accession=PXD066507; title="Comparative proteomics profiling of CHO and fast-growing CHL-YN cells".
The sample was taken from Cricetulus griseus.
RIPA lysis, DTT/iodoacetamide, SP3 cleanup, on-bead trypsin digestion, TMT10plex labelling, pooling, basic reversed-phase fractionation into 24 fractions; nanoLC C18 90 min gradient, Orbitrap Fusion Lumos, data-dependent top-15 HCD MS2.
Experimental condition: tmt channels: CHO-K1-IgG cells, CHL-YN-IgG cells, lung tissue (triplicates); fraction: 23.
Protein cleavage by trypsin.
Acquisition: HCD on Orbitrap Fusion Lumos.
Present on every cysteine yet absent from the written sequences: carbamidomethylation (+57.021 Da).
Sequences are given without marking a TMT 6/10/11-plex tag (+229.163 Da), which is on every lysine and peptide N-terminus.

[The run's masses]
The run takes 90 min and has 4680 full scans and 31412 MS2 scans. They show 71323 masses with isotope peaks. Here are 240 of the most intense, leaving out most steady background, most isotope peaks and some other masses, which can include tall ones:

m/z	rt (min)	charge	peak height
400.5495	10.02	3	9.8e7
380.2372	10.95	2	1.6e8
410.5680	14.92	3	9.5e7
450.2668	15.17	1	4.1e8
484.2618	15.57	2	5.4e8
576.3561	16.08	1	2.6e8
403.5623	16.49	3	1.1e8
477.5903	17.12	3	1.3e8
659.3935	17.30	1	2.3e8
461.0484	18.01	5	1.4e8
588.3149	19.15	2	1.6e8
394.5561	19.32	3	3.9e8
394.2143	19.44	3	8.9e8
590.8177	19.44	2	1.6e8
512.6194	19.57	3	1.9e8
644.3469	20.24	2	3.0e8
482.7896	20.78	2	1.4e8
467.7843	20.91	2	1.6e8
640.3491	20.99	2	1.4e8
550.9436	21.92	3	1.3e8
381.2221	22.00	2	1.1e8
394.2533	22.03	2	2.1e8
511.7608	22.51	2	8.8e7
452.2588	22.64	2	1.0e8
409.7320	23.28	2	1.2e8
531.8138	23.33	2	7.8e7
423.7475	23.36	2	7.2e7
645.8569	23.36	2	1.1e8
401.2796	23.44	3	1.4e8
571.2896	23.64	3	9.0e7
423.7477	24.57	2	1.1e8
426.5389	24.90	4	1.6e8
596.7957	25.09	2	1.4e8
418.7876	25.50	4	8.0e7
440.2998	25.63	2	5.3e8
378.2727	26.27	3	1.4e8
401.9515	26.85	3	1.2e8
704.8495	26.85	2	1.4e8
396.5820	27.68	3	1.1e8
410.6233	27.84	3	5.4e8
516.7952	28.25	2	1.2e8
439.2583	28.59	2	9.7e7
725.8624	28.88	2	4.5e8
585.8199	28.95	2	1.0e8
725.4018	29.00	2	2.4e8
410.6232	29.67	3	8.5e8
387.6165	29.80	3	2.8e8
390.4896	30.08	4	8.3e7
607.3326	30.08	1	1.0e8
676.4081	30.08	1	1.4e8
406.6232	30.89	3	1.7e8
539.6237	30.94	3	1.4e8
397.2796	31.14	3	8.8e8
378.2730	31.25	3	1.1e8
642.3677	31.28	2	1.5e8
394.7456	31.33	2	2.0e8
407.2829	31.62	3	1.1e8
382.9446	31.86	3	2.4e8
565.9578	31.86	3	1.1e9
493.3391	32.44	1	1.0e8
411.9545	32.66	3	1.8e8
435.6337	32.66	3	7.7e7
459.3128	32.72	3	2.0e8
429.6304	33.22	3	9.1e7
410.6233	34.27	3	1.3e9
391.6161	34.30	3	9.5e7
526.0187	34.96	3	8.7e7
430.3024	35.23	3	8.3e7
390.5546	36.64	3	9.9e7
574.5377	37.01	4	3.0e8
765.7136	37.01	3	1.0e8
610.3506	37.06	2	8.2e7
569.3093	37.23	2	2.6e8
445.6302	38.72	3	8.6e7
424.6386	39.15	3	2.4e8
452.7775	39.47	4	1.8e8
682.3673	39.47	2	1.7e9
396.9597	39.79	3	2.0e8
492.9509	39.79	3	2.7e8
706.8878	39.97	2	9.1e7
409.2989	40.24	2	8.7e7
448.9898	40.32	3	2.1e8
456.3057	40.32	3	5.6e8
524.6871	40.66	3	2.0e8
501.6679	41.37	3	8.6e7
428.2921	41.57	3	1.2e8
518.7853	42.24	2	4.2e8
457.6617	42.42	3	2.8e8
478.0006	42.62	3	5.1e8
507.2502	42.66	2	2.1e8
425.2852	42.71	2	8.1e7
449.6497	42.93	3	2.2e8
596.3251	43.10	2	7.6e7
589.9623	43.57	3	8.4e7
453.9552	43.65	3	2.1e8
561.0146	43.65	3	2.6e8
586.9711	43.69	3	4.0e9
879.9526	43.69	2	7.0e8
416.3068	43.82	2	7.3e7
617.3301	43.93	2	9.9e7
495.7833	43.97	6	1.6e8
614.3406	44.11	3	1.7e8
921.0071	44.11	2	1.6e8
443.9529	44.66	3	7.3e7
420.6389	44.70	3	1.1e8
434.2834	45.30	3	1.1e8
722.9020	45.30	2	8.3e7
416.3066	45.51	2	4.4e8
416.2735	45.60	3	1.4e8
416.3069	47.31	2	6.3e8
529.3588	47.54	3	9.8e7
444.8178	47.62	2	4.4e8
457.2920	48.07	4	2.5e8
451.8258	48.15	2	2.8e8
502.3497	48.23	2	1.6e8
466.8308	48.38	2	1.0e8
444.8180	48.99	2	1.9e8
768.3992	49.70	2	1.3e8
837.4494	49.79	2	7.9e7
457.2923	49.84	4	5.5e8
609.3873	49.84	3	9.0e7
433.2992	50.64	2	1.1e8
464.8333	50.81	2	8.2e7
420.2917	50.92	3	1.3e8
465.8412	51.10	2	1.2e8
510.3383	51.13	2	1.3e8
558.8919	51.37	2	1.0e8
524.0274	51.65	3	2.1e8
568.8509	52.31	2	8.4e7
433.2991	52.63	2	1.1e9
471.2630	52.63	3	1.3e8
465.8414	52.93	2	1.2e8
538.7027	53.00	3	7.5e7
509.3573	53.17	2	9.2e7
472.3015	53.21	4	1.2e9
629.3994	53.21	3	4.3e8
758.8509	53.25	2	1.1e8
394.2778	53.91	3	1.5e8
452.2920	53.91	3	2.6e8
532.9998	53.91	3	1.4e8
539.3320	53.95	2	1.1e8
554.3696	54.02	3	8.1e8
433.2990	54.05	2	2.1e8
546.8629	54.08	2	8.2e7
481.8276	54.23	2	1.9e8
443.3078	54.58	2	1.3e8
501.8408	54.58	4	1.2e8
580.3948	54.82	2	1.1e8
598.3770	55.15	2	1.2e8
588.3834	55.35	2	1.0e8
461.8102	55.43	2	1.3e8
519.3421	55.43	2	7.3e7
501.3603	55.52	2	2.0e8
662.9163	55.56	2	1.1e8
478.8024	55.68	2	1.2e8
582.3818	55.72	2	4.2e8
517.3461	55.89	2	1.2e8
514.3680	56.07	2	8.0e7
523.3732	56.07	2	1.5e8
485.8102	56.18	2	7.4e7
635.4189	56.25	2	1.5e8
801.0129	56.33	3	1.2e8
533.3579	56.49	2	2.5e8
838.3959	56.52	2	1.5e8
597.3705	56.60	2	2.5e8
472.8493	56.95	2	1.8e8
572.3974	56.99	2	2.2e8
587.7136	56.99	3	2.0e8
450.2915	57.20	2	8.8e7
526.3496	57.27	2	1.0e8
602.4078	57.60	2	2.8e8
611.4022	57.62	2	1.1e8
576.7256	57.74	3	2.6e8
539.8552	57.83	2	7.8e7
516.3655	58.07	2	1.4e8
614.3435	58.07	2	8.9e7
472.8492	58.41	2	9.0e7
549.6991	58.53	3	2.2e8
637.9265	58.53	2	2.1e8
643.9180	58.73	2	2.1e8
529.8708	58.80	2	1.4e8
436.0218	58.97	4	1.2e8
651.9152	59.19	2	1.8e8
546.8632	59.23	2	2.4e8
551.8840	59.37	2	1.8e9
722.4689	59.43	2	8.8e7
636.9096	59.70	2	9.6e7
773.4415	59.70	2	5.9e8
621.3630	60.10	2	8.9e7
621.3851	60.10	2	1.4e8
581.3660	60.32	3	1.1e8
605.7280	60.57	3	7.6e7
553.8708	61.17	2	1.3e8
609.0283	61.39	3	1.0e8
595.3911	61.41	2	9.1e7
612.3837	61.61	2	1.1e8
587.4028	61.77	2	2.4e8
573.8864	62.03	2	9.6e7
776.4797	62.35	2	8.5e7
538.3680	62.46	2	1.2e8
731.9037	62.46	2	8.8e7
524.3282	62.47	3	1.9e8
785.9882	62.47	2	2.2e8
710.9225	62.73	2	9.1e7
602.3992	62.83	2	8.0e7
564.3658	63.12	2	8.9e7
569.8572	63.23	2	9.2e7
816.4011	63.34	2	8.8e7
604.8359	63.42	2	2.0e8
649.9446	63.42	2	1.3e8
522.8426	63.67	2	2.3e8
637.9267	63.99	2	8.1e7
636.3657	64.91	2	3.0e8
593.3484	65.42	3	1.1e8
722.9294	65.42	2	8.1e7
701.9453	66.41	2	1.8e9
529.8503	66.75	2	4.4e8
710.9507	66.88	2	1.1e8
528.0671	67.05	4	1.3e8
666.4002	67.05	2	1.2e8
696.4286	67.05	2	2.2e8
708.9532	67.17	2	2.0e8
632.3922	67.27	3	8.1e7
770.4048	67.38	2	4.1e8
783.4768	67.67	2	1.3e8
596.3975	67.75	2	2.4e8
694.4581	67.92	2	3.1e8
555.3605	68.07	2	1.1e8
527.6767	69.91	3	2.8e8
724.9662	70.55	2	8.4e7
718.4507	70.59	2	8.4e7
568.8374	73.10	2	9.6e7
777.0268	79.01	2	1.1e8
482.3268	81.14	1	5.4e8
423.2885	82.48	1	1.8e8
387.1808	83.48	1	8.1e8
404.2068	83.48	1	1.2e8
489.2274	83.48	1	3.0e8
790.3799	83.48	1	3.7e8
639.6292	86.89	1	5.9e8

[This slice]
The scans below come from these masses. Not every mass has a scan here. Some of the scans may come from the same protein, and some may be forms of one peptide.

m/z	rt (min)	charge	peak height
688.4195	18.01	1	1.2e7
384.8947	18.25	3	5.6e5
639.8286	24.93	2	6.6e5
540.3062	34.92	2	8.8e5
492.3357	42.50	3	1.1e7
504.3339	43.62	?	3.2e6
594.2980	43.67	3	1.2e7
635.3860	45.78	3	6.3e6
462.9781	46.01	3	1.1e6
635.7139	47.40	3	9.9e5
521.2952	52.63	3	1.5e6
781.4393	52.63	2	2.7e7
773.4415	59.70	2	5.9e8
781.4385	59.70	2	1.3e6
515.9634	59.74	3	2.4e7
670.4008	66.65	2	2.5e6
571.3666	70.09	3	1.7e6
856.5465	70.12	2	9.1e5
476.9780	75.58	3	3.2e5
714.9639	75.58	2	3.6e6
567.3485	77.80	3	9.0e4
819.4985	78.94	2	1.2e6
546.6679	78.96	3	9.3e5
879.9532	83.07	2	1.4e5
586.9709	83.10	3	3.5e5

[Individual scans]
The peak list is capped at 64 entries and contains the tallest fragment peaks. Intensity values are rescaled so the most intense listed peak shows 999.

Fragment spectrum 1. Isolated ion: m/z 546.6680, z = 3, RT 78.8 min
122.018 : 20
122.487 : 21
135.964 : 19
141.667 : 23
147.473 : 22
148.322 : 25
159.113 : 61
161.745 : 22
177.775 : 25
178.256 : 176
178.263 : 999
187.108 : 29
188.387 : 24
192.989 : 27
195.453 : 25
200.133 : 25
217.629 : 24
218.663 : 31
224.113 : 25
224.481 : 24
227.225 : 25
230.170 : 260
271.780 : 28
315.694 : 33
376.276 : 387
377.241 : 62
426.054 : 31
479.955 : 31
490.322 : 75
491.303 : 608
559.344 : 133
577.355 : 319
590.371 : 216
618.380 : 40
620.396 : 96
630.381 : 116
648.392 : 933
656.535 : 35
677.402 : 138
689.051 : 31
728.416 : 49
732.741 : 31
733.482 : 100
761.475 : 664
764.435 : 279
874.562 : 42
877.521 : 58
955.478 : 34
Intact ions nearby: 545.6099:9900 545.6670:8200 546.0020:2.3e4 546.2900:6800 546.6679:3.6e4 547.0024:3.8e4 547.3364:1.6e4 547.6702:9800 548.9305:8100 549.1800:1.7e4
Ranking:
- FLSAIISSVDK	99%
Protein: Ras GTPase-activating-like protein IQGAP1 (Iqgap1, A0A8C2MPD4)
Fragment ions:
| m/z | ion |
|---|---|
| 159.113 | int SV-CO |
| 187.108 | int SV |
| 230.170 | cleaved tag |
| 376.276 | y1 |
| 377.241 | b1 |
| 490.322 | b2 |
| 491.303 | y2 |
| 559.344 | b3-H2O |
| 577.355 | b3 |
| 590.371 | y3 |
| 620.396 | a4 |
| 630.381 | b4-H2O |
| 648.392 | b4 |
| 677.402 | y4 |
| 733.482 | a5 |
| 761.475 | b5 |
| 764.435 | y5 |
| 874.562 | b6 |
| 877.521 | y6 |

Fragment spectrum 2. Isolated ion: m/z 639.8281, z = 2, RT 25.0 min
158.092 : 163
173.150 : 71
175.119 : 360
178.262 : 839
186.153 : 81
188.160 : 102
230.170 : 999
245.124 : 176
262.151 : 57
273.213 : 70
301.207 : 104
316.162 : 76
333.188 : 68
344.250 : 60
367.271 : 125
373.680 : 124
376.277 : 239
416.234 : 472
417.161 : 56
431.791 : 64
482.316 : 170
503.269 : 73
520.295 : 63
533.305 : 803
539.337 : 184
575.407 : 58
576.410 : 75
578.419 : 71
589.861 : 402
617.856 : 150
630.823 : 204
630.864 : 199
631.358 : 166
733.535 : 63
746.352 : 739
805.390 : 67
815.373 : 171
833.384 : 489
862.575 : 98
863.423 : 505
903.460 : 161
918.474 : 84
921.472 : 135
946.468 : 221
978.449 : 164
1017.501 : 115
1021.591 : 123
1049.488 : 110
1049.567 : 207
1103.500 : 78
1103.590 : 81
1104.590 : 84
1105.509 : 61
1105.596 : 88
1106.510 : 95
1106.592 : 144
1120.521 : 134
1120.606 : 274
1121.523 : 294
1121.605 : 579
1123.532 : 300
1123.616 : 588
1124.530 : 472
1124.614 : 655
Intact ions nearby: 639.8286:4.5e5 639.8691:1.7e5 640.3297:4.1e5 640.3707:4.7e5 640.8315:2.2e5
Ranking:
- ADSQDSLASR	99%
Protein: Microtubule-associated protein 1S (H671_1g2639, A0A061IMC6)
Fragment ions:
| m/z | ion |
|---|---|
| 158.092 | y1-NH3 |
| 175.119 | y1 |
| 230.170 | cleaved tag |
| 245.124 | y2-NH3 |
| 262.151 | y2 |
| 273.213 | a1 |
| 301.207 | b1 |
| 316.162 | y3-NH3 |
| 333.188 | y3 |
| 416.234 | b2 |
| 503.269 | b3 |
| 533.305 | y5 |
| 630.823 | prec-H2O(2+) |
| 746.352 | b5 |
| 805.390 | a6 |
| 815.373 | b6-H2O |
| 833.384 | b6 |
| 863.423 | y8 |
| 918.474 | a7 |
| 946.468 | b7 |
| 978.449 | y9 |
| 1017.501 | b8 |

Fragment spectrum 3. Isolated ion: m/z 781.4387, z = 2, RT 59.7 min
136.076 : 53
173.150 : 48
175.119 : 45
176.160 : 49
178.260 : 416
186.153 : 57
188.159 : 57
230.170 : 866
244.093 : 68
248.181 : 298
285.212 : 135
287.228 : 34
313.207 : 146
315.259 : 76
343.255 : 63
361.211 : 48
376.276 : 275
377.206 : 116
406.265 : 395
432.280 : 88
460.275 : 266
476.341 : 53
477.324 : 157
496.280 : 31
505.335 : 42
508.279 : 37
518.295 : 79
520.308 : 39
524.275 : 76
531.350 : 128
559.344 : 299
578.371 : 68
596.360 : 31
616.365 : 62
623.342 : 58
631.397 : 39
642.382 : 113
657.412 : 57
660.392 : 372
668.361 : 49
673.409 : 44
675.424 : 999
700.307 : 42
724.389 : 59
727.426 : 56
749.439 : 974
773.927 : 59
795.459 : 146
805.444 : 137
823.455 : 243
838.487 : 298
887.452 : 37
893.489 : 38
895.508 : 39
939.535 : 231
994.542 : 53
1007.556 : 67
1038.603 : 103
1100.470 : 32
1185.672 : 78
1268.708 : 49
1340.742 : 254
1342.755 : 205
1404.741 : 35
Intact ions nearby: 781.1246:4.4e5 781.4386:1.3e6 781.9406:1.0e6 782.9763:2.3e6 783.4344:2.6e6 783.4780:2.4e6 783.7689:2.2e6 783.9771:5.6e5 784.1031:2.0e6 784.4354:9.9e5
Ranking:
- M(+15.99)FVTYPTTK	99%
Protein: Hemoglobin subunit alpha (LOC113836650, G3HBR8) (or a close relative)
Fragment ions:
| m/z | ion |
|---|---|
| 136.076 | imm. Y |
| 230.170 | cleaved tag |
| 376.276 | y1 |
| 377.206 | b1 |
| 460.275 | b2-CH4SO |
| 477.324 | y2 |
| 496.280 | a2 |
| 524.275 | b2 |
| 559.344 | b3-CH4SO |
| 578.371 | y3 |
| 623.342 | b3 |
| 657.412 | y4-H2O |
| 660.392 | b4-CH4SO |
| 675.424 | y4 |
| 724.389 | b4 |
| 749.439 | prec-CH4SO(2+) |
| 823.455 | b5-CH4SO |
| 838.487 | y5 |
| 887.452 | b5 |
| 939.535 | y6 |
| 1038.603 | y7 |
| 1185.672 | y8 |

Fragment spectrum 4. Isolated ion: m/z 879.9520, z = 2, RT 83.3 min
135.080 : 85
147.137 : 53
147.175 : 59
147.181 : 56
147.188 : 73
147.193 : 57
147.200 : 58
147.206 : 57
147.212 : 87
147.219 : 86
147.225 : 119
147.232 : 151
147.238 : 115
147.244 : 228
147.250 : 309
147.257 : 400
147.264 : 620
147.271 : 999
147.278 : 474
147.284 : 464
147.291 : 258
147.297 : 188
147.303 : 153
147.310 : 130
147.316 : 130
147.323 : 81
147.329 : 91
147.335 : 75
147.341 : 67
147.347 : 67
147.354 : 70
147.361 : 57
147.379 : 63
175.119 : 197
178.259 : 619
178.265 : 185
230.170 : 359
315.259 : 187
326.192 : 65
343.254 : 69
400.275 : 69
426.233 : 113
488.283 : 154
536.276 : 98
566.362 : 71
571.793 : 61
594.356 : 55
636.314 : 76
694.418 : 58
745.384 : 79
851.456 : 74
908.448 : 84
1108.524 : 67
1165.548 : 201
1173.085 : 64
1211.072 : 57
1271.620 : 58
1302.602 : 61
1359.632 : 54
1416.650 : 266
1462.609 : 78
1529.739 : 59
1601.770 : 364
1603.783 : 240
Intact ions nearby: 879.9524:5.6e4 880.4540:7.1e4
Ranking:
- IGGHGAEYGAEALER	99%
Protein: Hemoglobin subunit alpha (LOC113836650, G3HBR8) (or a close relative)
Fragment ions:
| m/z | ion |
|---|---|
| 175.119 | y1 |
| 230.170 | cleaved tag |
| 315.259 | a1 |
| 343.254 | b1 |
| 400.275 | b2 |
| 426.233 | b7(2+) |
| 488.283 | y4 |
| 536.276 | b9(2+) |
| 566.362 | a4 |
| 571.793 | b10(2+) |
| 594.356 | b4 |
| 636.314 | b11(2+) |
| 745.384 | y7 |
| 851.456 | b7 |
| 908.448 | y8 |
| 1108.524 | y10 |
| 1165.548 | y11 |
| 1271.620 | b11 |
| 1302.602 | y12 |
| 1359.632 | y13 |
| 1416.650 | y14 |

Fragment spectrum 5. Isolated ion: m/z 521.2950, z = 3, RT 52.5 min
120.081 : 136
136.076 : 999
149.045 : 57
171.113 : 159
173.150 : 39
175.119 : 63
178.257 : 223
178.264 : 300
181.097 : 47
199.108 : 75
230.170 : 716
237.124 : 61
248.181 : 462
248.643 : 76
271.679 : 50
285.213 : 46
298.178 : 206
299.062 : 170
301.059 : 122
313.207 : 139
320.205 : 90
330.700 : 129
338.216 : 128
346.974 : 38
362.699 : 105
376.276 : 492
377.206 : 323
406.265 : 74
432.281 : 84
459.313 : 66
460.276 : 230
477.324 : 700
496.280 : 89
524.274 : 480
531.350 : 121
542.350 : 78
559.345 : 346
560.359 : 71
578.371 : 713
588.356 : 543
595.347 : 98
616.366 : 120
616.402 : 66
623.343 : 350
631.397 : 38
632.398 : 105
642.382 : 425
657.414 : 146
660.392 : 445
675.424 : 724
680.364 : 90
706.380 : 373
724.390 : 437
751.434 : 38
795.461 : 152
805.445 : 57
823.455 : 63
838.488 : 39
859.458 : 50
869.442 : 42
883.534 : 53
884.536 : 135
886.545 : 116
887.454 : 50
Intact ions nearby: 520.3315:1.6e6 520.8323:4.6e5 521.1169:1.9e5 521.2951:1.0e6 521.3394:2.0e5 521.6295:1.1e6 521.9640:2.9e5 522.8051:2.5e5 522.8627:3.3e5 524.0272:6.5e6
The same neutral mass as scan 3, in a different charge state, but 7 min earlier. Shared peaks include that scan's b3, b4, b5, y1, y2, y3, y4 and y5.
Ranking:
- M(+15.99)FVTYPTTK	99%
Protein: Hemoglobin subunit alpha (LOC113836650, G3HBR8) (or a close relative)
Fragment ions:
| m/z | ion |
|---|---|
| 120.081 | imm. F |
| 136.076 | imm. Y |
| 171.113 | int PT-CO |
| 181.097 | int PT-H2O |
| 199.108 | int PT |
| 230.170 | cleaved tag |
| 338.216 | y4(2+) |
| 376.276 | y1 |
| 377.206 | b1 |
| 459.313 | y2-H2O |
| 460.276 | b2-CH4SO |
| 477.324 | y2 |
| 496.280 | a2 |
| 524.274 | b2 |
| 559.345 | b3-CH4SO |
| 560.359 | y3-H2O |
| 578.371 | y3 |
| 595.347 | a3 |
| 623.343 | b3 |
| 657.414 | y4-H2O |
| 660.392 | b4-CH4SO |
| 675.424 | y4 |
| 706.380 | b4-H2O |
| 724.390 | b4 |
| 823.455 | b5-CH4SO |
| 838.488 | y5 |
| 859.458 | a5 |
| 869.442 | b5-H2O |
| 887.454 | b5 |

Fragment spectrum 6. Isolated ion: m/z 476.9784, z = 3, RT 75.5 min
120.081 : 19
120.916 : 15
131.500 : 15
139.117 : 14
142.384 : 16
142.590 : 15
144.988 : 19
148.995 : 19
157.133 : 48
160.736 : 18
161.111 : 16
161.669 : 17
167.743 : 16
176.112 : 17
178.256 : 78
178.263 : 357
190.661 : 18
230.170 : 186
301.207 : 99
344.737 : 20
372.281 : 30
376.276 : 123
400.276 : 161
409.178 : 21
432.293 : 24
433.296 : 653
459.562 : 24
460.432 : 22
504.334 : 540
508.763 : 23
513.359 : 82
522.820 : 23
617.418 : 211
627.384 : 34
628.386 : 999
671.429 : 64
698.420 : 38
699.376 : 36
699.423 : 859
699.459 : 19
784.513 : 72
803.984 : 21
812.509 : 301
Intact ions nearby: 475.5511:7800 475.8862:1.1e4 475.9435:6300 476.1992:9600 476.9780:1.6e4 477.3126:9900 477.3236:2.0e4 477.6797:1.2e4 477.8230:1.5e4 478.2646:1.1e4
Ranking:
- AVLDALLAGK	99%
Protein: Microtubule-associated protein 1S (H671_1g2639, A0A061IMC6)
Fragment ions:
| m/z | ion |
|---|---|
| 230.170 | cleaved tag |
| 301.207 | b1 |
| 372.281 | a2 |
| 376.276 | y1 |
| 400.276 | b2 |
| 433.296 | y2 |
| 504.334 | y3 |
| 513.359 | b3 |
| 617.418 | y4 |
| 628.386 | b4 |
| 671.429 | a5 |
| 699.423 | b5 |
| 784.513 | y6-NH3 |
| 812.509 | b6 |

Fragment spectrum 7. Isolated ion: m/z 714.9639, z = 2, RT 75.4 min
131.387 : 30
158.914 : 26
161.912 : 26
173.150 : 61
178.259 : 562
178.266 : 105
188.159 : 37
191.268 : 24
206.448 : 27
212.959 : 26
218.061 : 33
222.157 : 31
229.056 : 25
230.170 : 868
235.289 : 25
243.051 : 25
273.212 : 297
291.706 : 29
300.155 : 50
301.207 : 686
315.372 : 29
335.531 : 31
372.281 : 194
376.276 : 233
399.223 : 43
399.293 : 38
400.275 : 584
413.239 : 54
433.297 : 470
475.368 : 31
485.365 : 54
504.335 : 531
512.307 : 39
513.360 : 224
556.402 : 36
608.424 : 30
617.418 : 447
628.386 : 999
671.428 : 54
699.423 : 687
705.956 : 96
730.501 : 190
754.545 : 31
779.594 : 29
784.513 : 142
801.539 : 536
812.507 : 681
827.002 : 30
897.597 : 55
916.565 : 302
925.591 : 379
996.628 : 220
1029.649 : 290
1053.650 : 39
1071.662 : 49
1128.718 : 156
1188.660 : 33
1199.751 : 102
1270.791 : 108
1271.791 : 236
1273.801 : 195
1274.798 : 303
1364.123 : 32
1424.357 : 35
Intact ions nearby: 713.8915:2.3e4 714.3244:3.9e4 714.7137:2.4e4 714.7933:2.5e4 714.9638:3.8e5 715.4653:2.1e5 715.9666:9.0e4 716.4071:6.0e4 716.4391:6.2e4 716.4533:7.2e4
Same neutral mass as scan 6, in a different charge state and at about the same time. Shared peaks include that scan's b3, b4, b5, b6, y1, y2, y3 and y4.
Ranking:
- AVLDALLAGK	99%
Protein: Microtubule-associated protein 1S (H671_1g2639, A0A061IMC6)
Fragment ions:
| m/z | ion |
|---|---|
| 230.170 | cleaved tag |
| 273.212 | a1 |
| 300.155 | int LDA |
| 301.207 | b1 |
| 372.281 | a2 |
| 376.276 | y1 |
| 399.223 | int VLDA |
| 400.275 | b2 |
| 413.239 | int LDAL |
| 433.297 | y2 |
| 485.365 | a3 |
| 504.335 | y3 |
| 513.360 | b3 |
| 617.418 | y4 |
| 628.386 | b4 |
| 671.428 | a5 |
| 699.423 | b5 |
| 705.956 | prec-H2O(2+) |
| 730.501 | y5 |
| 784.513 | y6-NH3 |
| 801.539 | y6 |
| 812.507 | b6 |
| 897.597 | a7 |
| 916.565 | y7 |
| 925.591 | b7 |
| 996.628 | b8 |
| 1029.649 | y8 |
| 1053.650 | b9 |
| 1128.718 | y9 |

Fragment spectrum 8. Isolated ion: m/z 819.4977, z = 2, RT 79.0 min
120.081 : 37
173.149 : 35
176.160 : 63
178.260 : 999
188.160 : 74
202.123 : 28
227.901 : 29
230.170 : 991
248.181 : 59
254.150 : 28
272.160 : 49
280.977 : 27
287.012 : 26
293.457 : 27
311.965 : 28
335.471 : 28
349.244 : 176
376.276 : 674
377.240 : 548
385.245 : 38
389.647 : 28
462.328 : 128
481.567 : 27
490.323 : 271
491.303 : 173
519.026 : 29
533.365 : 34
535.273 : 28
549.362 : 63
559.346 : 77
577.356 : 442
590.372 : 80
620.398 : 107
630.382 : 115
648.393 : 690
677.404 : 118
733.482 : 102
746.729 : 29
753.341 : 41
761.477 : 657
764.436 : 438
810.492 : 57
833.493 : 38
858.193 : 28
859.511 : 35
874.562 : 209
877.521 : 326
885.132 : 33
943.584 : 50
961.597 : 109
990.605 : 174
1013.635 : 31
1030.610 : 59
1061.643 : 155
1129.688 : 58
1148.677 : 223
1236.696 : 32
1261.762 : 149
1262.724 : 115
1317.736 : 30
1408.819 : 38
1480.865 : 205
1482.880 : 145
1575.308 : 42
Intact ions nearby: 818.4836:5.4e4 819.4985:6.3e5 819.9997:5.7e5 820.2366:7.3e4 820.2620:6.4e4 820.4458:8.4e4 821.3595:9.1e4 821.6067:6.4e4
Same neutral mass as scan 1, at another charge and at about the same time. Recurring here: that scan's b5, b6, y1, y2, y3, y4, y5 and y6.
Ranking:
- FLSAIISSVDK	99%
Protein: Ras GTPase-activating-like protein IQGAP1 (Iqgap1, A0A8C2MPD4)
Fragment ions:
| m/z | ion |
|---|---|
| 120.081 | imm. F |
| 230.170 | cleaved tag |
| 254.150 | int LSA-H2O |
| 272.160 | int LSA |
| 349.244 | a1 |
| 376.276 | y1 |
| 377.240 | b1 |
| 385.245 | int LSAI |
| 462.328 | a2 |
| 490.323 | b2 |
| 491.303 | y2 |
| 549.362 | a3 |
| 559.346 | b3-H2O |
| 577.356 | b3 |
| 590.372 | y3 |
| 620.398 | a4 |
| 630.382 | b4-H2O |
| 648.393 | b4 |
| 677.404 | y4 |
| 733.482 | a5 |
| 761.477 | b5 |
| 764.436 | y5 |
| 810.492 | prec-H2O(2+) |
| 859.511 | y6-H2O |
| 874.562 | b6 |
| 877.521 | y6 |
| 943.584 | b7-H2O |
| 961.597 | b7 |
| 990.605 | y7 |
| 1030.610 | b8-H2O |
| 1061.643 | y8 |
| 1129.688 | b9-H2O |
| 1148.677 | y9 |
| 1261.762 | y10 |
| 1262.724 | b10 |

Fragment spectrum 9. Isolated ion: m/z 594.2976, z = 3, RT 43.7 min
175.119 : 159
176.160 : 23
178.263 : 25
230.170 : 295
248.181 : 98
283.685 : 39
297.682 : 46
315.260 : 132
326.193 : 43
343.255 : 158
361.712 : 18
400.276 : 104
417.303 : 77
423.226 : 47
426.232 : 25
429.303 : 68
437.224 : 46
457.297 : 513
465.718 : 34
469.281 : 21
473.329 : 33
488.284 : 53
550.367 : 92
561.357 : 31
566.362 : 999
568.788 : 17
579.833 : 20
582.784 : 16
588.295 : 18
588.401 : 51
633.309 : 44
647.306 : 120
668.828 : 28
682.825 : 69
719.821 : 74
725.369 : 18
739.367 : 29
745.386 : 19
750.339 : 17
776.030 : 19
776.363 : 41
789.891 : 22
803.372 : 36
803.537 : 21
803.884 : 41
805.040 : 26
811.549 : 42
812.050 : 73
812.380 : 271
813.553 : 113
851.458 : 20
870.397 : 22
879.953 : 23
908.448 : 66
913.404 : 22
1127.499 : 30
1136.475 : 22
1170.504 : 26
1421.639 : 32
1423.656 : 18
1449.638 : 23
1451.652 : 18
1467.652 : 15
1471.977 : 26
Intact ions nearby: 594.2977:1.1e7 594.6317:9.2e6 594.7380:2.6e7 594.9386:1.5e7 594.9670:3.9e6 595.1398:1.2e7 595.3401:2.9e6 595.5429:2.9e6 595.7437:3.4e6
Compared with scan 4, the neutral mass is about 21.98 Da heavier. The peaks in common include that scan's b1, b2, y1, y4, y7 and y8. Shifted by that mass, divided by the ion's charge: that scan's b7(2+) to 437.224, b10(2+) to 582.784, b11(2+) to 647.306.
Ranking:
- IGGHGAEYGAEALER and a sodium ion in place of a proton (+21.982 Da), position not fixed by the fragments	90%
Protein: Hemoglobin subunit alpha (LOC113836650, G3HBR8) (or a close relative)
Fragment ions:
| m/z | ion |
|---|---|
| 175.119 | y1 |
| 230.170 | cleaved tag |
| 297.682 | b4(2+) |
| 315.260 | a1 |
| 326.193 | b5(2+) |
| 343.255 | b1 |
| 361.712 | b6(2+) |
| 400.276 | b2 |
| 429.303 | a3 |
| 437.224 | b7(2+) |
| 457.297 | b3 |
| 488.284 | y4 |
| 582.784 | b10(2+) |
| 588.295 | prec-H2O(3+) |
| 647.306 | b11(2+) |
| 682.825 | b12(2+) |
| 719.821 | y14(2+) |
| 739.367 | b13(2+) |
| 745.386 | y7 |
| 803.884 | b14(2+) |
| 908.448 | y8 |
| 1170.504 | y11-NH3 |

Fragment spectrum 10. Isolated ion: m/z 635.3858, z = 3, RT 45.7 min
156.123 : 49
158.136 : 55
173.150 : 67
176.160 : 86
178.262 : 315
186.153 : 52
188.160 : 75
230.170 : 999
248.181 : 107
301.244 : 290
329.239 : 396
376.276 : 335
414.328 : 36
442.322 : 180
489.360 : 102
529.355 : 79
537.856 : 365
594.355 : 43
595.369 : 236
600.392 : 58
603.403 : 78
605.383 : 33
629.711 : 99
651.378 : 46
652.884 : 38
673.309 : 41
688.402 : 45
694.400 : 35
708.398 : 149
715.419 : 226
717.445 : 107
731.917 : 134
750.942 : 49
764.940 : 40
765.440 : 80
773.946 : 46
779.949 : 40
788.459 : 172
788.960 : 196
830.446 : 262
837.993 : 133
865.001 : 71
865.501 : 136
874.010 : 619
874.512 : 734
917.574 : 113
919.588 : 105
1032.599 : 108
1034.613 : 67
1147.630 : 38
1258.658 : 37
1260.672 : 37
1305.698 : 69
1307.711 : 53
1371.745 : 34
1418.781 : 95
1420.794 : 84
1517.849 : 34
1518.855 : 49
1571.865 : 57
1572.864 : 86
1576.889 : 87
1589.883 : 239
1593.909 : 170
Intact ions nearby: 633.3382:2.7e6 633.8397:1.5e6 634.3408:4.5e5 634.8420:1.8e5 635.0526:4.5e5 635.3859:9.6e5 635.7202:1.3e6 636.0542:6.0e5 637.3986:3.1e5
Ranking:
- VLSADDKNNIK	99%
Protein: Hemoglobin subunit alpha (LOC113836650, G3HBR8) (or a close relative)
Fragment ions:
| m/z | ion |
|---|---|
| 230.170 | cleaved tag |
| 301.244 | a1 |
| 329.239 | b1 |
| 376.276 | y1 |
| 414.328 | a2 |
| 442.322 | b2 |
| 489.360 | y2 |
| 529.355 | b3 |
| 537.856 | y5(2+) |
| 594.355 | b7(2+) |
| 595.369 | y6(2+) |
| 600.392 | b4 |
| 603.403 | y3 |
| 629.711 | prec-NH3(3+) |
| 651.378 | b8(2+) |
| 652.884 | y7(2+) |
| 688.402 | y8(2+) |
| 708.398 | b9(2+) |
| 715.419 | b5 |
| 717.445 | y4 |
| 731.917 | y9(2+) |
| 764.940 | b10(2+) |
| 779.949 | y10-NH3(2+) |
| 788.459 | y10(2+) |
| 788.960 | y10(2+) iso1 |
| 830.446 | b6 |

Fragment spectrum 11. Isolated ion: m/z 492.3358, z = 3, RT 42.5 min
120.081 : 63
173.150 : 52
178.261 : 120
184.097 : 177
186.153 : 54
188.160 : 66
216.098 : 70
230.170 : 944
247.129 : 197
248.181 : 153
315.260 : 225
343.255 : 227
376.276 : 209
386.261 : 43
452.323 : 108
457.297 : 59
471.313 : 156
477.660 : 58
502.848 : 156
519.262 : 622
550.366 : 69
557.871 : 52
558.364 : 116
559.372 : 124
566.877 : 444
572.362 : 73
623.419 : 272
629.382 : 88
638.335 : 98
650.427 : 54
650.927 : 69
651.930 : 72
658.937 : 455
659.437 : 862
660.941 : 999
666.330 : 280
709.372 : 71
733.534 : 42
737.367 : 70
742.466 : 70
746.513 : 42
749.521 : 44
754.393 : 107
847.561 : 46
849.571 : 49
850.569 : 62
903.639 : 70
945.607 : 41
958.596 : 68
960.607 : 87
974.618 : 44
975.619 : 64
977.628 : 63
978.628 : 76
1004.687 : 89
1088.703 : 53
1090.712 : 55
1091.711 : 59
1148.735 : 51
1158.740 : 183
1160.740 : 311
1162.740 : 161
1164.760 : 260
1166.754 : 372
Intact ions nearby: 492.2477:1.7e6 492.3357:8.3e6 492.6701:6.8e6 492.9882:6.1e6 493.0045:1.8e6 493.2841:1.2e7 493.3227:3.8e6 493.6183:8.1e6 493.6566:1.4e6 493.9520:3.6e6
Ranking:
- IQTGLKK	99%
Protein: Ras GTPase-activating-like protein IQGAP1 (Iqgap1, A0A8C2MPD4)
Fragment ions:
| m/z | ion |
|---|---|
| 230.170 | cleaved tag |
| 315.260 | a1 |
| 343.255 | b1 |
| 376.276 | y1 |
| 452.323 | y4(2+) |
| 471.313 | b2 |
| 502.848 | y5(2+) |
| 550.366 | b6(2+) |
| 557.871 | y6-H2O(2+) |
| 558.364 | y6-NH3(2+) |
| 566.877 | y6(2+) |
| 572.362 | b3 |
| 629.382 | b4 |
| 733.534 | y2 |
| 742.466 | b5 |
| 903.639 | y4 |
| 1004.687 | y5 |

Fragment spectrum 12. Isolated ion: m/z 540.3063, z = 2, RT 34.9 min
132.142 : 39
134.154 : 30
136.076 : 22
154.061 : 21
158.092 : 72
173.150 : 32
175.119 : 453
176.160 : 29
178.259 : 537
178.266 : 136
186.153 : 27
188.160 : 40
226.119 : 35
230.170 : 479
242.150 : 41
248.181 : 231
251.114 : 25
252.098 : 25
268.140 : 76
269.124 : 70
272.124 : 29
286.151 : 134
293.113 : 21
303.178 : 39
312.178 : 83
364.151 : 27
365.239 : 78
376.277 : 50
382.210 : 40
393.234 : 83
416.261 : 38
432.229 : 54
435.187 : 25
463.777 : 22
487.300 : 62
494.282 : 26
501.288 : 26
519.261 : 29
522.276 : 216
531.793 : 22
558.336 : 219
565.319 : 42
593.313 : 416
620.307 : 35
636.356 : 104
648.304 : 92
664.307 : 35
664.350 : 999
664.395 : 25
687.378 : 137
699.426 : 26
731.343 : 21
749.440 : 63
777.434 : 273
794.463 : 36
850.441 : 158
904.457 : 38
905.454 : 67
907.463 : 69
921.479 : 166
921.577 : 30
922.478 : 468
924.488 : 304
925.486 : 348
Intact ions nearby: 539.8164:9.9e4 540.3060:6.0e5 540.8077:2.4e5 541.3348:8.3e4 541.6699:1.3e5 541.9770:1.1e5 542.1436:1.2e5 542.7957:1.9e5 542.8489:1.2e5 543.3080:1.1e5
Ranking:
- YEAAIQR	99%
Protein: MAP7 domain-containing protein 1 isoform X2 (Map7d1, A0A9J7FCK6)
Fragment ions:
| m/z | ion |
|---|---|
| 136.076 | imm. Y |
| 158.092 | y1-NH3 |
| 175.119 | y1 |
| 230.170 | cleaved tag |
| 242.150 | int IQ |
| 272.124 | int EAA |
| 286.151 | y2-NH3 |
| 303.178 | y2 |
| 365.239 | a1 |
| 393.234 | b1 |
| 416.261 | y3 |
| 487.300 | y4 |
| 494.282 | a2 |
| 522.276 | b2 |
| 531.793 | prec-NH3(2+) |
| 558.336 | y5 |
| 565.319 | a3 |
| 593.313 | b3 |
| 636.356 | a4 |
| 664.350 | b4 |
| 687.378 | y6 |
| 749.440 | a5 |
| 777.434 | b5 |

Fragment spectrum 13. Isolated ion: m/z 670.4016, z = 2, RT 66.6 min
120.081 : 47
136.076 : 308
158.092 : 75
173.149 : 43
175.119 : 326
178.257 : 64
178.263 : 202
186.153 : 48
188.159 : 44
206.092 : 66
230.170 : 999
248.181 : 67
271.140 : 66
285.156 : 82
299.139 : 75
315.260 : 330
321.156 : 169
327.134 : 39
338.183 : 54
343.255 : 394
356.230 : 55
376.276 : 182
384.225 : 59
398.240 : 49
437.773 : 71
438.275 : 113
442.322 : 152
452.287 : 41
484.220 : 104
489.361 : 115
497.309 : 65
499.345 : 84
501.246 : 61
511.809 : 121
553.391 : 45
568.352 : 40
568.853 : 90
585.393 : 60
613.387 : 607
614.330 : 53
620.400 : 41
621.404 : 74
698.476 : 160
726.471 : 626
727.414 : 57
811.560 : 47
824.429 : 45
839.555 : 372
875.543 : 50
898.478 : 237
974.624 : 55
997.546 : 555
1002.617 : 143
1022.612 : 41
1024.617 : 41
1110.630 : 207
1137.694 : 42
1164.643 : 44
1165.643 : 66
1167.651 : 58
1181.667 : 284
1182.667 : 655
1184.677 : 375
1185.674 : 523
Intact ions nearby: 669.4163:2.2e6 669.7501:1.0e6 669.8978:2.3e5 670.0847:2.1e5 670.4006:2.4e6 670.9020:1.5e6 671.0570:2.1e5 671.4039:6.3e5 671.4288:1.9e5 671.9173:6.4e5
Ranking:
- IVGNLLYYR	99%
Protein: Ras GTPase-activating-like protein IQGAP1 (Iqgap1, A0A8C2MPD4)
Fragment ions:
| m/z | ion |
|---|---|
| 136.076 | imm. Y |
| 158.092 | y1-NH3 |
| 175.119 | y1 |
| 230.170 | cleaved tag |
| 271.140 | int VGN |
| 285.156 | int GNL |
| 299.139 | int YY-CO |
| 315.260 | a1 |
| 321.156 | y2-NH3 |
| 327.134 | int YY |
| 338.183 | y2 |
| 343.255 | b1 |
| 384.225 | int VGNL |
| 398.240 | int GNLL |
| 442.322 | b2 |
| 484.220 | y3-NH3 |
| 499.345 | b3 |
| 501.246 | y3 |
| 585.393 | a4 |
| 613.387 | b4 |
| 614.330 | y4 |
| 698.476 | a5 |
| 726.471 | b5 |
| 727.414 | y5 |
| 811.560 | a6 |
| 824.429 | y6-NH3 |
| 839.555 | b6 |
| 898.478 | y7 |
| 974.624 | a7 |
| 997.546 | y8 |
| 1002.617 | b7 |

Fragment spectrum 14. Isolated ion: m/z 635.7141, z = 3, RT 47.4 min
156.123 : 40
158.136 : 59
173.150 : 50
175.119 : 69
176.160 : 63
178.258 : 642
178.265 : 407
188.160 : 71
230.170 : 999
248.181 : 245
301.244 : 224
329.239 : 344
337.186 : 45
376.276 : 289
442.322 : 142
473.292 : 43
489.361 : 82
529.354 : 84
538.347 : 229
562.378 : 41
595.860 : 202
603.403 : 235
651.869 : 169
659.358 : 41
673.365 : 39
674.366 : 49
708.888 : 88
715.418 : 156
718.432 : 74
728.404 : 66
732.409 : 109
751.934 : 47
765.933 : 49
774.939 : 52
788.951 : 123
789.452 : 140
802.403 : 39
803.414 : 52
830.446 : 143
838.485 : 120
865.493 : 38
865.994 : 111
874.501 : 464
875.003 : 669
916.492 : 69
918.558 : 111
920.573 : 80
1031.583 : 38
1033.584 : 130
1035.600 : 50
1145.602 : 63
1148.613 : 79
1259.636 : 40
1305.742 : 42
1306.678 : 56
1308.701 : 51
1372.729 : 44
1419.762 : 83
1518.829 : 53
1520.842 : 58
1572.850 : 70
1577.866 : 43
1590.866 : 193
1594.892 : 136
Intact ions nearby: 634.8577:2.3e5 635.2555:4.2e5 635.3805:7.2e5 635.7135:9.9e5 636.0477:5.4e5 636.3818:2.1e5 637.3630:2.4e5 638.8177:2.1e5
Relative to scan 10, the neutral mass is about 0.98 Da heavier. Recurring here: scan 10's b1, b2, b3, b5, b6, y1, y2 and y3. Shifted by that mass, divided by the ion's charge: that scan's b8(2+) to 651.869, b9(2+) to 708.888, y4 to 718.432, y5(2+) to 538.347, y6(2+) to 595.860.
Ranking:
- VLSADDKN(+0.98)NIK	99%
Protein: Hemoglobin subunit alpha (LOC113836650, G3HBR8) (or a close relative)
Fragment ions:
| m/z | ion |
|---|---|
| 230.170 | cleaved tag |
| 301.244 | a1 |
| 329.239 | b1 |
| 376.276 | y1 |
| 442.322 | b2 |
| 489.361 | y2 |
| 529.354 | b3 |
| 538.347 | y5(2+) |
| 595.860 | y6(2+) |
| 603.403 | y3 |
| 651.869 | b8(2+) |
| 659.358 | int ADDK |
| 708.888 | b9(2+) |
| 715.418 | b5 |
| 718.432 | y4 |
| 732.409 | y9(2+) |
| 788.951 | y10(2+) |
| 789.452 | y10(2+) iso1 |
| 830.446 | b6 |
| 1305.742 | y7 |

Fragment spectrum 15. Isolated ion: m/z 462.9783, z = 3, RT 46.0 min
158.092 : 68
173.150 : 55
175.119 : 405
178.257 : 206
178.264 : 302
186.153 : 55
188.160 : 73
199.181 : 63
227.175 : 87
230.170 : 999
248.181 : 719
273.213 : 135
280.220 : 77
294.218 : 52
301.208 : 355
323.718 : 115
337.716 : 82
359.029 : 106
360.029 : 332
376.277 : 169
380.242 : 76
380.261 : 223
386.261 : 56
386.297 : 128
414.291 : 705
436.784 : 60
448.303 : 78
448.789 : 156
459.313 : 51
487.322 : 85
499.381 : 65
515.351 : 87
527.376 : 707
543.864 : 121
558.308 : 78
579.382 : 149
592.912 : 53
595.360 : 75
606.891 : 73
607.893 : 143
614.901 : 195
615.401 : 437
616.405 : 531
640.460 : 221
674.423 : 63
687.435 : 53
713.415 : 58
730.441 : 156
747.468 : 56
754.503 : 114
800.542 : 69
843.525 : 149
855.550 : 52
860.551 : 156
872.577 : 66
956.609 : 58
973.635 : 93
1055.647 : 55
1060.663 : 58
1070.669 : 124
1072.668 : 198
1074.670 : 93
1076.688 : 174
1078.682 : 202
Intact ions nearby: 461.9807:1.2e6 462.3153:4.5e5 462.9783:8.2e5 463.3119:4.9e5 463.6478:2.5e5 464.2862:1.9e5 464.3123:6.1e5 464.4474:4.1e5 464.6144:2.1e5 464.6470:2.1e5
Ranking:
- AILLNTKR	99%
Protein: Ras GTPase-activating-like protein IQGAP1 (Iqgap1, A0A8C2MPD4)
Fragment ions:
| m/z | ion |
|---|---|
| 158.092 | y1-NH3 |
| 175.119 | y1 |
| 199.181 | int IL-CO |
| 227.175 | int IL |
| 230.170 | cleaved tag |
| 273.213 | a1 |
| 301.208 | b1 |
| 386.297 | a2 |
| 414.291 | b2 |
| 459.313 | int TK |
| 487.322 | y6(2+) |
| 499.381 | a3 |
| 515.351 | y2-NH3 |
| 527.376 | b3 |
| 543.864 | y7(2+) |
| 640.460 | b4 |
| 730.441 | y4-NH3 |
| 747.468 | y4 |
| 754.503 | b5 |
| 843.525 | y5-NH3 |
| 855.550 | b6 |
| 860.551 | y5 |
| 956.609 | y6-NH3 |
| 973.635 | y6 |

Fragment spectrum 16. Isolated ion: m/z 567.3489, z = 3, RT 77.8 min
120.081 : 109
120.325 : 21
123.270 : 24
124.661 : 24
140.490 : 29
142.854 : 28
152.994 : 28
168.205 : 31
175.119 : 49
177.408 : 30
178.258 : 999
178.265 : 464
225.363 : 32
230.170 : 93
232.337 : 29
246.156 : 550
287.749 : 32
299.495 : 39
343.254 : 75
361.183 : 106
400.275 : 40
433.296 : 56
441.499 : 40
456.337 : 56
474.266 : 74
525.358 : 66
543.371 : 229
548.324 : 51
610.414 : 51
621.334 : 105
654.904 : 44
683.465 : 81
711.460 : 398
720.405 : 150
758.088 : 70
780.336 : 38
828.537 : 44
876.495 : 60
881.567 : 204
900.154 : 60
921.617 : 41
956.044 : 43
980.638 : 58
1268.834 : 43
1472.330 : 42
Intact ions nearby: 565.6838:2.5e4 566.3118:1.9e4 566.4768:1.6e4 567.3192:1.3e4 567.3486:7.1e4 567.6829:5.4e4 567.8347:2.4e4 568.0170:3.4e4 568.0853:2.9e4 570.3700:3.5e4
Ranking:
- LLSPALGVVFLN(+0.98)AR	99%
Protein: Microtubule-associated protein 1S (H671_1g2639, A0A061IMC6)
Fragment ions:
| m/z | ion |
|---|---|
| 120.081 | imm. F |
| 175.119 | y1 |
| 230.170 | cleaved tag |
| 246.156 | y2 |
| 343.254 | b1 |
| 361.183 | y3 |
| 456.337 | b2 |
| 474.266 | y4 |
| 525.358 | b3-H2O |
| 543.371 | b3 |
| 621.334 | y5 |
| 683.465 | a5 |
| 711.460 | b5 |
| 720.405 | y6 |
| 876.495 | y8 |
| 881.567 | b7 |
| 980.638 | b8 |

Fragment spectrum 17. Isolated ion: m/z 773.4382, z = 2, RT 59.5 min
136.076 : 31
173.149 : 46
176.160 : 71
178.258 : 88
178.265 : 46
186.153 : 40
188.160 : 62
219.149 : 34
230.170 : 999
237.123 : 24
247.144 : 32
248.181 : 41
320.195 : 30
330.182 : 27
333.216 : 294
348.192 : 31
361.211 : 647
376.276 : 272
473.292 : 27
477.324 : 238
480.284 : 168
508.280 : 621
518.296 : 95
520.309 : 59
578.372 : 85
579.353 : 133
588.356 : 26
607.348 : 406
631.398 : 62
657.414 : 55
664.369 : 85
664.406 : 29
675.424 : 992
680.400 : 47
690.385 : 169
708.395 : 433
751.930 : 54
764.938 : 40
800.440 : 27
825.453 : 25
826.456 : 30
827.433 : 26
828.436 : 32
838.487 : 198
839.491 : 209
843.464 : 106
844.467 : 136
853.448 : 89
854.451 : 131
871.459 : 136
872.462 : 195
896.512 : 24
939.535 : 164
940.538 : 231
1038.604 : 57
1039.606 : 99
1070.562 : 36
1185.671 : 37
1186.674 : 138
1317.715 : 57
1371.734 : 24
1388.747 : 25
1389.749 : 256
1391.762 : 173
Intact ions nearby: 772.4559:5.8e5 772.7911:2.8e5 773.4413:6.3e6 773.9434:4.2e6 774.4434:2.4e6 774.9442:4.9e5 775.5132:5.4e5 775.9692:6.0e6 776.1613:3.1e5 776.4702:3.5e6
Compared with scan 3, this peptide measures about 16.00 Da lighter. Recurring here: that scan's y1, y2, y3, y4, y5, y6, y7 and y8. Moved by the same mass: scan 3's b1 to 361.211, b2 to 508.280, b3 to 607.348, b4 to 708.395, b5 to 871.459.
Ranking:
- MFVTYPTTK	99%
Protein: Hemoglobin subunit alpha (LOC113836650, G3HBR8) (or a close relative)
Fragment ions:
| m/z | ion |
|---|---|
| 136.076 | imm. Y |
| 219.149 | int FV-CO |
| 230.170 | cleaved tag |
| 247.144 | int FV |
| 330.182 | int FVT-H2O |
| 333.216 | a1 |
| 348.192 | int FVT |
| 361.211 | b1 |
| 376.276 | y1 |
| 477.324 | y2 |
| 480.284 | a2 |
| 508.280 | b2 |
| 578.372 | y3 |
| 579.353 | a3 |
| 607.348 | b3 |
| 657.414 | y4-H2O |
| 675.424 | y4 |
| 680.400 | a4 |
| 690.385 | b4-H2O |
| 708.395 | b4 |
| 838.487 | y5 |
| 839.491 | y5 iso1 |
| 843.464 | a5 |
| 853.448 | b5-H2O |
| 871.459 | b5 |
| 939.535 | y6 |
| 1038.604 | y7 |
| 1185.671 | y8 |

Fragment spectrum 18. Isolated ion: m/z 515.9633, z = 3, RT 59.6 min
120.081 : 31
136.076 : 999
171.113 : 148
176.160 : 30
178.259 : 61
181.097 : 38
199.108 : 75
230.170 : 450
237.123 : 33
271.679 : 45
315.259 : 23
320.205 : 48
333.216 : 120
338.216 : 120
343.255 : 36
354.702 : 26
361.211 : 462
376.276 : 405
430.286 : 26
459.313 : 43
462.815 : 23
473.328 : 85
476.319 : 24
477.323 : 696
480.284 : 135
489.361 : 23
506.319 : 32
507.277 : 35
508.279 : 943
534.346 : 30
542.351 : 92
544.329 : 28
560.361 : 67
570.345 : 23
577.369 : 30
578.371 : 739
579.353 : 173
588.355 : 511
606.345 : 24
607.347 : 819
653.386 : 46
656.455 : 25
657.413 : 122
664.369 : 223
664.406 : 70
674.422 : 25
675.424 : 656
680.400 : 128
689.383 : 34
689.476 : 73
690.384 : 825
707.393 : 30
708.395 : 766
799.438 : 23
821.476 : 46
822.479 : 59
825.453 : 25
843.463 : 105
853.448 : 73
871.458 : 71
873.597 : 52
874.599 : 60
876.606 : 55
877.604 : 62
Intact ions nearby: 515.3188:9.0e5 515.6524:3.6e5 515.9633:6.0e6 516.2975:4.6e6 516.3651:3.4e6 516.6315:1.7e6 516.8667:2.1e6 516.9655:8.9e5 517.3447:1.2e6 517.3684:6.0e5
Same neutral mass as scan 17, in a different charge state and at about the same time. The peaks in common include that scan's b2, b3, b4, b5, y1, y2, y3 and y4.
Ranking:
- MFVTYPTTK	99%
Protein: Hemoglobin subunit alpha (LOC113836650, G3HBR8) (or a close relative)
Fragment ions:
| m/z | ion |
|---|---|
| 120.081 | imm. F |
| 136.076 | imm. Y |
| 171.113 | int PT-CO |
| 181.097 | int PT-H2O |
| 199.108 | int PT |
| 230.170 | cleaved tag |
| 333.216 | a1 |
| 338.216 | y4(2+) |
| 361.211 | b1 |
| 376.276 | y1 |
| 459.313 | y2-H2O |
| 477.323 | y2 |
| 480.284 | a2 |
| 508.279 | b2 |
| 560.361 | y3-H2O |
| 578.371 | y3 |
| 579.353 | a3 |
| 607.347 | b3 |
| 657.413 | y4-H2O |
| 675.424 | y4 |
| 680.400 | a4 |
| 690.384 | b4-H2O |
| 708.395 | b4 |
| 843.463 | a5 |
| 853.448 | b5-H2O |
| 871.458 | b5 |

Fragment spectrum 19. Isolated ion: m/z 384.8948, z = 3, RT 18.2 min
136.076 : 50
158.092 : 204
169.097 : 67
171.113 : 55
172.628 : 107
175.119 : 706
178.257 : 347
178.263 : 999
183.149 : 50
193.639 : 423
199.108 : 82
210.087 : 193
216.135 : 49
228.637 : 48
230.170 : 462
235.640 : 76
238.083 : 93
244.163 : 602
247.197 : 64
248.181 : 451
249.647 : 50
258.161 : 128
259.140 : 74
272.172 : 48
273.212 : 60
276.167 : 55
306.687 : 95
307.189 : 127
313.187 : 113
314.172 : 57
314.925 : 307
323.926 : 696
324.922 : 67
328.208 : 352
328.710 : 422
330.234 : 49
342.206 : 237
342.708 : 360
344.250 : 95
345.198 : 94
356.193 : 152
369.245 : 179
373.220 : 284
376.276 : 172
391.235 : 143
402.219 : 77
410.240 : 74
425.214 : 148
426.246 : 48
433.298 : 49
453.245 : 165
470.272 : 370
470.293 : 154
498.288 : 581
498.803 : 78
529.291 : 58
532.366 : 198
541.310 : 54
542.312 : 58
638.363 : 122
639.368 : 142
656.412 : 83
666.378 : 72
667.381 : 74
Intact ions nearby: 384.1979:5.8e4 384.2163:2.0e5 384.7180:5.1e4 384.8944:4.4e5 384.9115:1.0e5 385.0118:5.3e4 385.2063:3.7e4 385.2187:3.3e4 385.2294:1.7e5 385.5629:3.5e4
Ranking:
- REPAPPTR	99%
Protein: Microtubule-associated protein 1S (H671_1g2639, A0A061IMC6)
Fragment ions:
| m/z | ion |
|---|---|
| 158.092 | y1-NH3 |
| 175.119 | y1 |
| 193.639 | b1(2+) |
| 230.170 | cleaved tag |
| 235.640 | y4(2+) |
| 249.647 | b2-NH3(2+) |
| 258.161 | b2(2+) |
| 259.140 | y2-NH3 |
| 276.167 | y2 |
| 306.687 | b3(2+) |
| 342.206 | b4(2+) |
| 356.193 | y3-NH3 |
| 373.220 | y3 |
| 453.245 | y4-NH3 |
| 470.272 | y4 |
| 498.288 | b2-NH3 |
| 541.310 | y5 |
| 638.363 | y6 |
| 666.378 | b4-NH3 |

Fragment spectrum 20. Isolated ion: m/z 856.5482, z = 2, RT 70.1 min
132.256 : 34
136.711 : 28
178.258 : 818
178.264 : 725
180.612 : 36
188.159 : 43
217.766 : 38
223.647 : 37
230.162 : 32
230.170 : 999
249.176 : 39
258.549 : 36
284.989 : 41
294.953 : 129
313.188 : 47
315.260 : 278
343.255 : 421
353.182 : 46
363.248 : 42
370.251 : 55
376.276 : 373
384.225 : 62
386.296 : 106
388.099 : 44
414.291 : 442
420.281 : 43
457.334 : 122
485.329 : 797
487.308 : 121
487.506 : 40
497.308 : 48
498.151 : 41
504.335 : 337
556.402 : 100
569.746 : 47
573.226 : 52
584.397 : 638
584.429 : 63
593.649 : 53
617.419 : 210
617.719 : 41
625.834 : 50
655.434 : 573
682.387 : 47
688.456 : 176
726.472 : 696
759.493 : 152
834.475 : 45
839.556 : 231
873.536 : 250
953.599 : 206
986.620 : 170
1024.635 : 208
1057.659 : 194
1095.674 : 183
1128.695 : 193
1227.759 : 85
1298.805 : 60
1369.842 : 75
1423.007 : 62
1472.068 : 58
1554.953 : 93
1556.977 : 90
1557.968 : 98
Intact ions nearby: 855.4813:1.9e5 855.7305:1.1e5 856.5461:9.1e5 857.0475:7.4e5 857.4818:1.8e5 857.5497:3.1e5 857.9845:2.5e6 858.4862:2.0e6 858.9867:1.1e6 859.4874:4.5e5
Ranking:
- LAAVAAINAAIQK	99%
Protein: Ras GTPase-activating-like protein IQGAP1 (Iqgap1, A0A8C2MPD4)
Fragment ions:
| m/z | ion |
|---|---|
| 230.170 | cleaved tag |
| 313.188 | int AIQ |
| 315.260 | a1 |
| 343.255 | b1 |
| 376.276 | y1 |
| 384.225 | int AAIQ |
| 386.296 | a2 |
| 414.291 | b2 |
| 457.334 | a3 |
| 485.329 | b3 |
| 487.308 | y2-NH3 |
| 504.335 | y2 |
| 556.402 | a4 |
| 584.397 | b4 |
| 617.419 | y3 |
| 655.434 | b5 |
| 688.456 | y4 |
| 726.472 | b6 |
| 759.493 | y5 |
| 839.556 | b7 |
| 873.536 | y6 |
| 953.599 | b8 |
| 986.620 | y7 |
| 1024.635 | b9 |
| 1057.659 | y8 |
| 1095.674 | b10 |
| 1128.695 | y9 |
| 1227.759 | y10 |
| 1298.805 | y11 |
| 1369.842 | y12 |

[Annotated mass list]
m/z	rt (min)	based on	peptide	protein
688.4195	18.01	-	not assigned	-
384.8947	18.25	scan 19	REPAPPTR	Microtubule-associated protein 1S (A0A061IMC6)
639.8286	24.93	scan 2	ADSQDSLASR	Microtubule-associated protein 1S (A0A061IMC6)
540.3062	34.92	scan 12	YEAAIQR	Map7d1
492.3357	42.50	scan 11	IQTGLKK	Iqgap1
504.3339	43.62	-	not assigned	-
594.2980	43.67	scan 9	IGGHGAEYGAEALER + a sodium ion in place of a proton (+21.982 Da) (site open)	Hemoglobin subunit alpha (G3HBR8) (or a close relative)
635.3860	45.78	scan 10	VLSADDKNNIK	Hemoglobin subunit alpha (G3HBR8) (or a close relative)
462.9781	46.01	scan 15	AILLNTKR	Iqgap1
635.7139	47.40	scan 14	VLSADDKN(+0.98)NIK	Hemoglobin subunit alpha (G3HBR8) (or a close relative)
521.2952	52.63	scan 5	M(+15.99)FVTYPTTK	Hemoglobin subunit alpha (G3HBR8) (or a close relative)
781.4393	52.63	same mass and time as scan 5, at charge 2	M(+15.99)FVTYPTTK	Hemoglobin subunit alpha (G3HBR8) (or a close relative)
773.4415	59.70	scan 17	MFVTYPTTK	Hemoglobin subunit alpha (G3HBR8) (or a close relative)
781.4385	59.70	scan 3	M(+15.99)FVTYPTTK	Hemoglobin subunit alpha (G3HBR8) (or a close relative)
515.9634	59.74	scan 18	MFVTYPTTK	Hemoglobin subunit alpha (G3HBR8) (or a close relative)
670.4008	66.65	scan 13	IVGNLLYYR	Iqgap1
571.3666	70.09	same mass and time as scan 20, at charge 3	LAAVAAINAAIQK	Iqgap1
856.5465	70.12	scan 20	LAAVAAINAAIQK	Iqgap1
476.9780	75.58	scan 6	AVLDALLAGK	Microtubule-associated protein 1S (A0A061IMC6)
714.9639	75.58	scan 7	AVLDALLAGK	Microtubule-associated protein 1S (A0A061IMC6)
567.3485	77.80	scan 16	LLSPALGVVFLN(+0.98)AR	Microtubule-associated protein 1S (A0A061IMC6)
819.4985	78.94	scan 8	FLSAIISSVDK	Iqgap1
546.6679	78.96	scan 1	FLSAIISSVDK	Iqgap1
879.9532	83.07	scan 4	IGGHGAEYGAEALER	Hemoglobin subunit alpha (G3HBR8) (or a close relative)
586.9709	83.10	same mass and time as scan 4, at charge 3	IGGHGAEYGAEALER	Hemoglobin subunit alpha (G3HBR8) (or a close relative)

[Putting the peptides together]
- Scans 1, 8, 11, 13, 15 and 20: 5 peptides of Ras GTPase-activating-like protein IQGAP1 (Iqgap1, A0A8C2MPD4). These scans cover residues 389-401, 1145-1155, 1186-1194, 1383-1390 and 1459-1465 of its 1657 residues.
- Scans 2, 6, 7, 16 and 19: 4 peptides of Microtubule-associated protein 1S (H671_1g2639, A0A061IMC6). These scans cover residues 340-353, 478-487, 510-517 and 928-937 of its 996 residues.
- Scans 3, 4, 5, 9, 10, 14, 17 and 18: 3 peptides of Hemoglobin subunit alpha (LOC113836650, G3HBR8). These scans cover residues 2-12 and 18-41 of its 142 residues.